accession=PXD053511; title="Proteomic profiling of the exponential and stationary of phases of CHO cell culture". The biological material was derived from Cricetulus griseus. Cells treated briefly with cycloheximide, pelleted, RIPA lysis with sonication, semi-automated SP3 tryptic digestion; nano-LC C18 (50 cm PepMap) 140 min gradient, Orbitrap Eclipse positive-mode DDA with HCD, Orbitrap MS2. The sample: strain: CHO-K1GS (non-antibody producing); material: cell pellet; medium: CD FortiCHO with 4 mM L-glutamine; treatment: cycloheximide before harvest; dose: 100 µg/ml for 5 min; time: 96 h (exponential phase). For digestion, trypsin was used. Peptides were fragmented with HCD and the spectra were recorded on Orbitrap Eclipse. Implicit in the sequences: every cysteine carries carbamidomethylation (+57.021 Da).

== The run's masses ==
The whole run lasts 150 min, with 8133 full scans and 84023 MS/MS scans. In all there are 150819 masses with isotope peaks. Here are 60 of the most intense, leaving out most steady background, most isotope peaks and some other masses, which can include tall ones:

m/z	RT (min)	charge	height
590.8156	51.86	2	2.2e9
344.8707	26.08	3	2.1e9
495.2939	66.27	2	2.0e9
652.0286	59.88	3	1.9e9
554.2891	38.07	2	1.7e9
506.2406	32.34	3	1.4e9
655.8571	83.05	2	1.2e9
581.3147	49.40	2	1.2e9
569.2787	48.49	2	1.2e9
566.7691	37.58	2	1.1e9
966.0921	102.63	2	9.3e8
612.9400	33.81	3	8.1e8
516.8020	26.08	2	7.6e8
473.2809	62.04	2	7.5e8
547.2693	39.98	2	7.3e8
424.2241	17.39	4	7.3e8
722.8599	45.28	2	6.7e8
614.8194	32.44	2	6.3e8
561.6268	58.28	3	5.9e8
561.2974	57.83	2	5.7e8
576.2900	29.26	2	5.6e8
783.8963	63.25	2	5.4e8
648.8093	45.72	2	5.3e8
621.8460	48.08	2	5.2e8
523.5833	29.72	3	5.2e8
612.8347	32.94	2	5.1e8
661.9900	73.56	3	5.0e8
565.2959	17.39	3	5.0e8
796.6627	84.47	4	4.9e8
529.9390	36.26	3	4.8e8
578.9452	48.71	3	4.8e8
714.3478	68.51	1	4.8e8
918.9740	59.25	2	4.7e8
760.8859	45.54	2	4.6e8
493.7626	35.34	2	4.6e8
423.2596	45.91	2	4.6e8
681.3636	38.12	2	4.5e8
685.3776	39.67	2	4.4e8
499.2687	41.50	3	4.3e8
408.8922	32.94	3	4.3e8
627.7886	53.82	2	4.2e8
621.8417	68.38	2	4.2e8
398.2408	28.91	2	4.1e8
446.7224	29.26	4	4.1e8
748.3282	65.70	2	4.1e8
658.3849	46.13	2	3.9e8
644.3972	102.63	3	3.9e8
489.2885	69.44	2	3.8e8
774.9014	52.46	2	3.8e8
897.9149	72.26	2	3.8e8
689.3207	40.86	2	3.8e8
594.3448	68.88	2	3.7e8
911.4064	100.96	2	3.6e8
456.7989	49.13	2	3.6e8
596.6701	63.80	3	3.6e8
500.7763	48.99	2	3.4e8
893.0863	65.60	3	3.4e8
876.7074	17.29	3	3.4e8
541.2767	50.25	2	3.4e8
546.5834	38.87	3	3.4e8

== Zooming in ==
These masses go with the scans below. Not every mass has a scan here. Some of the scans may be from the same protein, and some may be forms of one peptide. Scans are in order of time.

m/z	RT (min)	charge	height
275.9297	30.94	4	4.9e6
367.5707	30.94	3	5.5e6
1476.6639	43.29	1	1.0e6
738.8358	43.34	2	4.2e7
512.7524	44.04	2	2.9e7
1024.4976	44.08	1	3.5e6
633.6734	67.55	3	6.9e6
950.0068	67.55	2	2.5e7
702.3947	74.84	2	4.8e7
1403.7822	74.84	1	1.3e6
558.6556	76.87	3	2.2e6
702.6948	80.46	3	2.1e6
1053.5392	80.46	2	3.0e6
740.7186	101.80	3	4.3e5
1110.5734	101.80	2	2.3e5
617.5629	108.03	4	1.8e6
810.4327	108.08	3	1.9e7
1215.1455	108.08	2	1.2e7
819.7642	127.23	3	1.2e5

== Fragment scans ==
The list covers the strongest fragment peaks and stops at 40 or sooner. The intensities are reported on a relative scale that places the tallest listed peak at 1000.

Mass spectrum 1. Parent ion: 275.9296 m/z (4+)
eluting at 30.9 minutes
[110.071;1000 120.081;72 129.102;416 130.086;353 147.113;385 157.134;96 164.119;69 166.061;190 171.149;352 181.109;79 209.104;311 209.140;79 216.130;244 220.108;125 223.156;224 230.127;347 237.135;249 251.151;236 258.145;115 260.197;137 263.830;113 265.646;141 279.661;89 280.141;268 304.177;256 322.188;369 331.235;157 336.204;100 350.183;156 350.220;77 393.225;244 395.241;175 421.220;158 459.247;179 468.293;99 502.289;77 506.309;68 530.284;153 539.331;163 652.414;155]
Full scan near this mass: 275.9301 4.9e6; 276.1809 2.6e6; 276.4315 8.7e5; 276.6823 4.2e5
Matched peaks: 147.113 [y(1)], 260.197 [y(2)], 331.235 [y(3)], 468.293 [y(4)], 539.331 [y(5)], 652.414 [y(6)], 395.241 [y(7)++], 263.830 [y(7)+++], 129.102 [y(1)-H2O], 130.086 [y(1)-NH3], 280.141 [AHA internal], 322.188 [HLA internal], 336.204 [VVH internal], 350.220 [VHL internal], 393.225 [LAHA internal], 459.247 [HLAH internal], 110.071 [Imm-H]
Likeliest peptide: IVVHLAHALK (very high, 99%)
Protein: Acetyl-CoA acetyltransferase, mitochondrial (Acat1, G3I0C8)

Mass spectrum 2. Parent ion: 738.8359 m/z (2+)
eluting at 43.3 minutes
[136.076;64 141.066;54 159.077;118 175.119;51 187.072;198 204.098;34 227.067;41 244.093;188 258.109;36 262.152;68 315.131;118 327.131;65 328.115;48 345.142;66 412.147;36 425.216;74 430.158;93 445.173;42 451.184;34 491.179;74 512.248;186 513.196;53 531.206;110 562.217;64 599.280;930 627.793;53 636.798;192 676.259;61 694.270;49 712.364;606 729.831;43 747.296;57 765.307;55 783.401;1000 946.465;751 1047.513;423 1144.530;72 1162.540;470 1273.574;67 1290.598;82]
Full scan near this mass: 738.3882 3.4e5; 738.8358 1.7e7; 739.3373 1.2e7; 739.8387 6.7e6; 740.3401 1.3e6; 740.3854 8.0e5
Matched peaks: 175.119 [y(1)], 262.152 [y(2)], 425.216 [y(3)], 512.248 [y(4)], 599.280 [y(5)], 712.364 [y(6)], 783.401 [y(7)], 946.465 [y(8)], 1047.513 [y(9)], 1162.540 [y(10)], 1290.598 [y(11)], 187.072 [b(2)], 315.131 [b(3)], 430.158 [b(4)], 531.206 [b(5)], 694.270 [b(6)], 765.307 [b(7)], 1144.530 [y(10)-H2O], 1273.574 [y(11)-NH3], 636.798 [y(11)-H2O++], 412.147 [b(4)-H2O], 513.196 [b(5)-H2O], 676.259 [b(6)-H2O], 747.296 [b(7)-H2O], 159.077 [a(2)], 729.831 [parent-H2O++], 244.093 [QD internal], 258.109 [EQ internal], 327.131 [QDT-H2O internal], 345.142 [QDT internal], 451.184 [DTYA internal], 136.076 [Imm-Y]
Likeliest peptide: GEQDTYAISSYSR (very high, 99%)
Protein: Acetyl-CoA acetyltransferase, mitochondrial (Acat1, G3I0C8)

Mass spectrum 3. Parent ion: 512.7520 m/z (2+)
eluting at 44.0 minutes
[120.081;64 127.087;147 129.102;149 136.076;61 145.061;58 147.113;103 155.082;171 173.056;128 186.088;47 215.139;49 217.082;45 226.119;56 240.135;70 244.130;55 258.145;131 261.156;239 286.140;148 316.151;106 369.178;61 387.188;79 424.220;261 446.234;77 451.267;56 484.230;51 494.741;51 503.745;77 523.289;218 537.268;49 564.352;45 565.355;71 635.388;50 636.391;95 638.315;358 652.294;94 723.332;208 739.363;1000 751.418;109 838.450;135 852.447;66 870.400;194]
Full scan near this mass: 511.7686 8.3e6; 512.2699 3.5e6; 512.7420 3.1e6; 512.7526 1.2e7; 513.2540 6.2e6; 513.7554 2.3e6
Matched peaks: 147.113 [y(1)], 261.156 [y(2)], 424.220 [y(3)], 523.289 [y(4)], 638.315 [y(5)], 739.363 [y(6)], 852.447 [y(7)], 173.056 [b(2)], 286.140 [b(3)], 387.188 [b(4)], 129.102 [y(1)-H2O], 244.130 [y(2)-NH3], 446.234 [y(8)-H2O++], 369.178 [b(4)-H2O], 145.061 [a(2)], 258.145 [a(3)], 503.745 [parent-H2O++], 215.139 [LT internal], 217.082 [TD internal], 316.151 [TDV internal], 136.076 [Imm-Y]
Likeliest peptide: DGLTDVYNK (very high, 99%)
Protein: Acetyl-CoA acetyltransferase, mitochondrial (Acat1, G3I0C8)
Looks chimeric with: GPFADENFK [z=2] - 155.082 [b(2)], 537.268 [y(4)], 652.294 [y(5)], 723.332 [y(6)], 870.400 [y(7)]

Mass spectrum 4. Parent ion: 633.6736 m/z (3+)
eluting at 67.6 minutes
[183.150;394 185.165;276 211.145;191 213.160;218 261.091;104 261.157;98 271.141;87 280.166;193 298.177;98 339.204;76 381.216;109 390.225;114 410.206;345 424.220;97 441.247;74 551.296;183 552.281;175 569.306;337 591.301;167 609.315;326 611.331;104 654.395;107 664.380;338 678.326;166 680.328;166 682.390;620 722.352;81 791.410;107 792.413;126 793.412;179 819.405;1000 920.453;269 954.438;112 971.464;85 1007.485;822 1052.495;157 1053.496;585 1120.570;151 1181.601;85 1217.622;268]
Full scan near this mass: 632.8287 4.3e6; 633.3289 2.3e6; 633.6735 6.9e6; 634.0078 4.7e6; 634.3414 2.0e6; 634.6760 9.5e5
Matched peaks: 261.157 [y(2)], 722.352 [y(6)], 819.405 [y(7)], 410.206 [y(7)++], 920.453 [y(8)], 1007.485 [y(9)], 1120.570 [y(10)], 1217.622 [y(11)], 609.315 [y(11)++], 271.141 [b(3)], 441.247 [b(5)], 569.306 [b(7)], 682.390 [b(8)], 424.220 [b(5)-NH3], 551.296 [b(7)-H2O], 552.281 [b(7)-NH3], 664.380 [b(8)-H2O], 654.395 [a(8)], 183.150 [LP-CO internal], 211.145 [LP internal], 280.166 [PIS-H2O internal], 298.177 [PIS internal], 339.204 [AGLP internal]
Likeliest peptide: QAALGAGLPISTPCTTVNK (very high, 99%)
Protein: Acetyl-CoA acetyltransferase, mitochondrial (Acat1, G3I0C8)

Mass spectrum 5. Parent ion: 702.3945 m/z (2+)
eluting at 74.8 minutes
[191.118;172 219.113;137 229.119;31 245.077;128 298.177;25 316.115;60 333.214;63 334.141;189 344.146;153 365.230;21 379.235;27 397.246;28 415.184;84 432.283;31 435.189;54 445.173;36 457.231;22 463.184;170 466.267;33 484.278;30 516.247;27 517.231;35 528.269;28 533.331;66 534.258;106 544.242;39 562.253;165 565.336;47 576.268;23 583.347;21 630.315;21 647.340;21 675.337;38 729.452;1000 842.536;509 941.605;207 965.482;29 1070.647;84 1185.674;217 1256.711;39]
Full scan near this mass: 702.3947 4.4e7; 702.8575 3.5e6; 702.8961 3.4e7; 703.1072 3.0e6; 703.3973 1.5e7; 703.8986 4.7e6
Matched peaks: 333.214 [y(3)], 432.283 [y(4)], 533.331 [y(5)], 729.452 [y(7)], 365.230 [y(7)++], 842.536 [y(8)], 941.605 [y(9)], 1070.647 [y(10)], 1185.674 [y(11)], 1256.711 [y(12)], 219.113 [b(2)], 334.141 [b(3)], 463.184 [b(4)], 562.253 [b(5)], 675.337 [b(6)], 445.173 [b(4)-H2O], 544.242 [b(5)-H2O], 191.118 [a(2)], 435.189 [a(4)], 534.258 [a(5)], 647.340 [a(6)], 229.119 [EV internal], 245.077 [DE internal], 298.177 [PVT internal], 316.115 [ADE internal], 344.146 [DEV internal], 397.246 [PVTV internal], 415.184 [ADEV internal], 457.231 [DEVI internal], 484.278 [PVTVS internal], 583.347 [PVTVSV internal]
Likeliest peptide: FADEVIPVTVSVK (very high, 99%)
Protein: Acetyl-CoA acetyltransferase, mitochondrial (Acat1, G3I0C8)

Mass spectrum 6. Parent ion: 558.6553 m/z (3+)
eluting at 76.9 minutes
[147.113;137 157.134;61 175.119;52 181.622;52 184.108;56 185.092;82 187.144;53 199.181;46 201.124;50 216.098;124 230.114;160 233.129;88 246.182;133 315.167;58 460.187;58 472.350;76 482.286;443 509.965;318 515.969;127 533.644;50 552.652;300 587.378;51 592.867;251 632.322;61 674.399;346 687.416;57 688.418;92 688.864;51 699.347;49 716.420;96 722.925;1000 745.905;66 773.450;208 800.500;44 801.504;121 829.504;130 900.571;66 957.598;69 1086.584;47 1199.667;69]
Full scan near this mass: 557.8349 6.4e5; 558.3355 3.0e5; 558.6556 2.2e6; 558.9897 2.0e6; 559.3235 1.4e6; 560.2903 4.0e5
Matched peaks: 147.113 [y(1)], 246.182 [y(2)], 472.350 [y(4)], 587.378 [y(5)], 716.420 [y(6)], 829.504 [y(7)], 957.598 [y(8)], 592.867 [y(11)++], 674.399 [y(12)++], 722.925 [y(13)++], 482.286 [y(13)+++], 773.450 [y(14)++], 515.969 [y(14)+++], 230.114 [b(3)], 699.347 [b(8)-H2O], 552.652 [parent-H2O+++]
Likeliest peptide: GATPYGGIKLEDLIVK (very high, 99%)
Protein: Acetyl-CoA acetyltransferase, mitochondrial (Acat1, G3I0C8)

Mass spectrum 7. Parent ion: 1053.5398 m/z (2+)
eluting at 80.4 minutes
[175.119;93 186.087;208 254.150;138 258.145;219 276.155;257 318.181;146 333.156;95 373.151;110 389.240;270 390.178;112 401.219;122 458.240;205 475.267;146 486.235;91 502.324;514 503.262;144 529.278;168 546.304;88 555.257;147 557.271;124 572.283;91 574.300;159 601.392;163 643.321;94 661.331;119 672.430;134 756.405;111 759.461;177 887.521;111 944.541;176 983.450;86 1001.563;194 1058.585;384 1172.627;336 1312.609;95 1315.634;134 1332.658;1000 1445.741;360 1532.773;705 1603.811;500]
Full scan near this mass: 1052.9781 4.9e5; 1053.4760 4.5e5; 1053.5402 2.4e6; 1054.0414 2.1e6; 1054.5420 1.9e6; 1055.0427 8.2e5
Matched peaks: 276.155 [y(2)], 389.240 [y(3)], 502.324 [y(4)], 601.392 [y(5)], 672.430 [y(6)], 759.461 [y(7)], 887.521 [y(9)], 944.541 [y(10)], 1001.563 [y(11)], 1058.585 [y(12)], 1172.627 [y(13)], 1332.658 [y(14)], 1445.741 [y(15)], 1532.773 [y(16)], 1603.811 [y(17)], 186.087 [b(2)], 333.156 [b(3)], 390.178 [b(4)], 503.262 [b(5)], 574.300 [b(6)], 661.331 [b(7)], 258.145 [y(2)-H2O], 1315.634 [y(14)-NH3], 373.151 [b(4)-NH3], 486.235 [b(5)-NH3], 557.271 [b(6)-NH3], 643.321 [b(7)-H2O], 756.405 [b(8)-H2O], 475.267 [a(5)], 546.304 [a(6)], 318.181 [FGL internal]
Likeliest peptide: GQFGLASICNGGGGASAVLIEK (very high, 99%)
Protein: Acetyl-CoA acetyltransferase, mitochondrial (Acat1, G3I0C8)

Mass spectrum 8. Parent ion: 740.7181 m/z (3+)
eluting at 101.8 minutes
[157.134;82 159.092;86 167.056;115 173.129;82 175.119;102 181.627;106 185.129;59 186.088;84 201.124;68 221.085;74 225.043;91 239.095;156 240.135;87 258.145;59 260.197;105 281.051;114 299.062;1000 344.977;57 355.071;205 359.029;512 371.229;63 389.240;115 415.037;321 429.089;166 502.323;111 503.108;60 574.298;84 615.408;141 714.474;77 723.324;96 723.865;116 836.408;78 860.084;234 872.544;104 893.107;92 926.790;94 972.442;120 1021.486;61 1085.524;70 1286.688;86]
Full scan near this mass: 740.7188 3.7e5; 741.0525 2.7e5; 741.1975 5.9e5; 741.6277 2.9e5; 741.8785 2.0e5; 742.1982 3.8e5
Relative to scan 7, this peptide measures about 114.07 Da heavier. Recurring here: that scan's b(2) and b(6). Shifted by that mass: scan 7's y(13) to 1286.688 (y(14) here).
Matched peaks: 260.197 [y(2)], 389.240 [y(3)], 502.323 [y(4)], 615.408 [y(5)], 714.474 [y(6)], 872.544 [y(8)], 1286.688 [y(14)], 723.865 [y(15)++], 186.088 [b(2)], 574.298 [b(6)], 371.229 [y(3)-H2O]
Likeliest peptide: GQFGLASICN(deam)GGGGASAVLIEKL (high, 90%)
Protein: Acetyl-CoA acetyltransferase, mitochondrial (Acat1, G3I0C8)

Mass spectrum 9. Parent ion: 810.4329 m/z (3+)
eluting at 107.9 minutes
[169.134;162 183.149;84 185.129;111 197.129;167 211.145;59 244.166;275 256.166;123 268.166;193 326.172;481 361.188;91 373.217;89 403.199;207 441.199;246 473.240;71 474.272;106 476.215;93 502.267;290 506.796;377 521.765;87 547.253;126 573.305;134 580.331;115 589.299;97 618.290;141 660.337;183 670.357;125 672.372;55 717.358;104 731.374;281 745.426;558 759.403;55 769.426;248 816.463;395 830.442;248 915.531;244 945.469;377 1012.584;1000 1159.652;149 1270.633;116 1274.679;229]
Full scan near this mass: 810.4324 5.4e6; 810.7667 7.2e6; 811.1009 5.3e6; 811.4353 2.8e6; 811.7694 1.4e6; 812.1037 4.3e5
Matched peaks: 244.166 [y(2)], 745.426 [y(7)], 373.217 [y(7)++], 816.463 [y(8)], 915.531 [y(9)], 1012.584 [y(10)], 506.796 [y(10)++], 1159.652 [y(11)], 580.331 [y(11)++], 1274.679 [y(12)], 185.129 [b(2)], 256.166 [b(3)], 474.272 [b(5)], 589.299 [b(6)], 660.337 [b(7)], 731.374 [b(8)], 830.442 [b(9)], 945.469 [b(10)], 1270.633 [b(13)], 169.134 [PV-CO internal], 183.149 [PI-CO internal], 197.129 [PV internal], 211.145 [PI internal], 268.166 [PVA internal], 326.172 [DPI internal], 361.188 [AAFA internal], 403.199 [APAY internal], 441.199 [DPID internal], 473.240 [PIDF internal], 502.267 [PAYAV internal]
Likeliest peptide: IAAFADAAVDPIDFPVAPAYAVPK (very high, 99%)
Protein: Acetyl-CoA acetyltransferase, mitochondrial (Acat1, G3I0C8)

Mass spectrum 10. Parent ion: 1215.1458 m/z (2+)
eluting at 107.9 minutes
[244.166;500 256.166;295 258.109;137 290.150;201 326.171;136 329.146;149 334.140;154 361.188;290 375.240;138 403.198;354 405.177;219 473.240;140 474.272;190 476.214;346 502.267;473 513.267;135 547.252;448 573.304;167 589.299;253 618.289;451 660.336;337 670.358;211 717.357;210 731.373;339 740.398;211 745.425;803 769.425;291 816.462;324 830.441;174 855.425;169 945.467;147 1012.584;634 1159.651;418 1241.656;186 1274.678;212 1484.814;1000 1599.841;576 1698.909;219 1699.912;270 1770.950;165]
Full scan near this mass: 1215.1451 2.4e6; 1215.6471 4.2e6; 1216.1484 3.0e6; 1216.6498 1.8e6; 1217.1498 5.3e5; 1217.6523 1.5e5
The same neutral mass as scan 9, in a different charge state and at about the same time. The peaks in common include scan 9's b(9), b(10), y(2), y(7), y(8), y(10), y(11) and y(12).
Matched peaks: 244.166 [y(2)], 745.425 [y(7)], 816.462 [y(8)], 1012.584 [y(10)], 1159.651 [y(11)], 1274.678 [y(12)], 1484.814 [y(14)], 1599.841 [y(15)], 1698.909 [y(16)], 256.166 [b(3)], 474.272 [b(5)], 589.299 [b(6)], 660.336 [b(7)], 731.373 [b(8)], 830.441 [b(9)], 945.467 [b(10)], 258.109 [ADA internal], 290.150 [AAF internal], 326.171 [DPI internal], 329.146 [ADAA internal], 334.140 [FAD internal], 361.188 [AAFA internal], 403.198 [APAY internal], 405.177 [AFAD internal], 473.240 [PIDF internal], 502.267 [PAYAV internal], 1699.912 [y(16) isotope]
Likeliest peptide: IAAFADAAVDPIDFPVAPAYAVPK (very high, 99%)
Protein: Acetyl-CoA acetyltransferase, mitochondrial (Acat1, G3I0C8)

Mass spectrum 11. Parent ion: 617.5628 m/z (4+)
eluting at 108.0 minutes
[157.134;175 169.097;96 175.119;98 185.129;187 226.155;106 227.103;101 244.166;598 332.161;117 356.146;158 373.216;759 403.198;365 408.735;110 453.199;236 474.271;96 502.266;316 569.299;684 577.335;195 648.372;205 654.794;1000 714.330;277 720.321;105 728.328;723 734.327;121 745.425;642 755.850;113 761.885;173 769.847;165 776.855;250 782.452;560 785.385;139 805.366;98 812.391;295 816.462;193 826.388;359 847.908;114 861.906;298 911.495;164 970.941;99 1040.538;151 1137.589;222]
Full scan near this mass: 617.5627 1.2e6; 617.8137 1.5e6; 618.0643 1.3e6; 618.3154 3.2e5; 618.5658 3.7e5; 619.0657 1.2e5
Matched peaks: 244.166 [y(2)], 577.335 [y(5)], 648.372 [y(6)], 745.425 [y(7)], 373.216 [y(7)++], 816.462 [y(8)], 408.735 [y(8)++], 185.129 [b(2)], 474.271 [b(5)], 226.155 [y(2)-H2O], 157.134 [a(2)], 332.161 [PAY internal], 403.198 [APAY internal], 502.266 [PAYAV internal]
Likeliest peptide: IAAFADAAVDPIDFPVAPAYAVPK, carrying a calcium ion in place of two protons (+37.947 Da) at an undetermined site (low, 40%)
Protein: Acetyl-CoA acetyltransferase, mitochondrial (Acat1, G3I0C8), if the peptide is right

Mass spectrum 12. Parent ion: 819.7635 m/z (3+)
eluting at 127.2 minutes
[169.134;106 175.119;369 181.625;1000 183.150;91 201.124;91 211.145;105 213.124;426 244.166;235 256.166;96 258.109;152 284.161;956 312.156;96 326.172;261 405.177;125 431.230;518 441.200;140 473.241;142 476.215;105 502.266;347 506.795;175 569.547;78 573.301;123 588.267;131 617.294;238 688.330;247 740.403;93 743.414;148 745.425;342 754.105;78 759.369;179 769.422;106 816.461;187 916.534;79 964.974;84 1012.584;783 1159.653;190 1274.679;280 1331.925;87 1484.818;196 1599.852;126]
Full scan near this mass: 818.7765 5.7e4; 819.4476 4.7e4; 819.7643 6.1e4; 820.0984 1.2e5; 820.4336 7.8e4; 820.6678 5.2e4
Relative to scan 10, the neutral mass is about 27.99 Da heavier. The peaks in common include that scan's y(2), y(7), y(8), y(10), y(11), y(12), y(14) and y(15). Moved by the same mass: that scan's b(3) to 284.161, b(5) to 502.266, b(6) to 617.294, b(7) to 688.330, b(8) to 759.369.
Matched peaks: 244.166 [y(2)], 745.425 [y(7)], 816.461 [y(8)], 1012.584 [y(10)], 506.795 [y(10)++], 1159.653 [y(11)], 1274.679 [y(12)], 1484.818 [y(14)], 1599.852 [y(15)], 213.124 [b(2)], 284.161 [b(3)], 431.230 [b(4)], 502.266 [b(5)], 617.294 [b(6)], 688.330 [b(7)], 759.369 [b(8)], 256.166 [a(3)], 183.150 [PI-CO internal], 211.145 [PI internal], 258.109 [ADA internal], 312.156 [VDP internal], 326.172 [DPI internal], 405.177 [AFAD internal], 441.200 [DPID internal], 473.241 [PIDF internal]
Likeliest peptide: (fo)-IAAFADAAVDPIDFPVAPAYAVPK (high, 90%)
Protein: Acetyl-CoA acetyltransferase, mitochondrial (Acat1, G3I0C8)

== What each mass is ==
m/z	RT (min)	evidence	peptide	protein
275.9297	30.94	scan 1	IVVHLAHALK	Acat1
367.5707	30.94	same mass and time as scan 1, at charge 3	IVVHLAHALK	Acat1
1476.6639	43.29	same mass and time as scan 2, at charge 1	GEQDTYAISSYSR	Acat1
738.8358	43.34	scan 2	GEQDTYAISSYSR	Acat1
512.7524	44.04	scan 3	DGLTDVYNK	Acat1
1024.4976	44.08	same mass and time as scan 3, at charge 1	DGLTDVYNK	Acat1
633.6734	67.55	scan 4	QAALGAGLPISTPCTTVNK	Acat1
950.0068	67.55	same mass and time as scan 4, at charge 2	QAALGAGLPISTPCTTVNK	Acat1
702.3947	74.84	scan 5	FADEVIPVTVSVK	Acat1
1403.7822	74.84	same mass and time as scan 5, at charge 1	FADEVIPVTVSVK	Acat1
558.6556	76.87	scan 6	GATPYGGIKLEDLIVK	Acat1
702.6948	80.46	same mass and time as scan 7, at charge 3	GQFGLASICNGGGGASAVLIEK	Acat1
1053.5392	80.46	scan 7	GQFGLASICNGGGGASAVLIEK	Acat1
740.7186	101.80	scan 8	GQFGLASICN(deam)GGGGASAVLIEKL	Acat1
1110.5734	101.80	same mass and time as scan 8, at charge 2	GQFGLASICN(deam)GGGGASAVLIEKL	Acat1
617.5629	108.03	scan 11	IAAFADAAVDPIDFPVAPAYAVPK and a calcium ion in place of two protons (+37.947 Da), position not fixed by the fragments (only a guess)	Acat1, if the peptide is right
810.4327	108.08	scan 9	IAAFADAAVDPIDFPVAPAYAVPK	Acat1
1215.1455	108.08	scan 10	IAAFADAAVDPIDFPVAPAYAVPK	Acat1
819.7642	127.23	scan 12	(fo)-IAAFADAAVDPIDFPVAPAYAVPK	Acat1

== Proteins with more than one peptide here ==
- Scans 1, 2, 3, 4, 5, 6, 7, 8, 9, 10 and 12: 9 peptides of Acetyl-CoA acetyltransferase, mitochondrial (Acat1, G3I0C8). These scans cover residues 103-121, 163-187, 206-218, 228-240, 309-332, 391-400 and 402-424 of its 424 residues. Scan 11 may belong here too.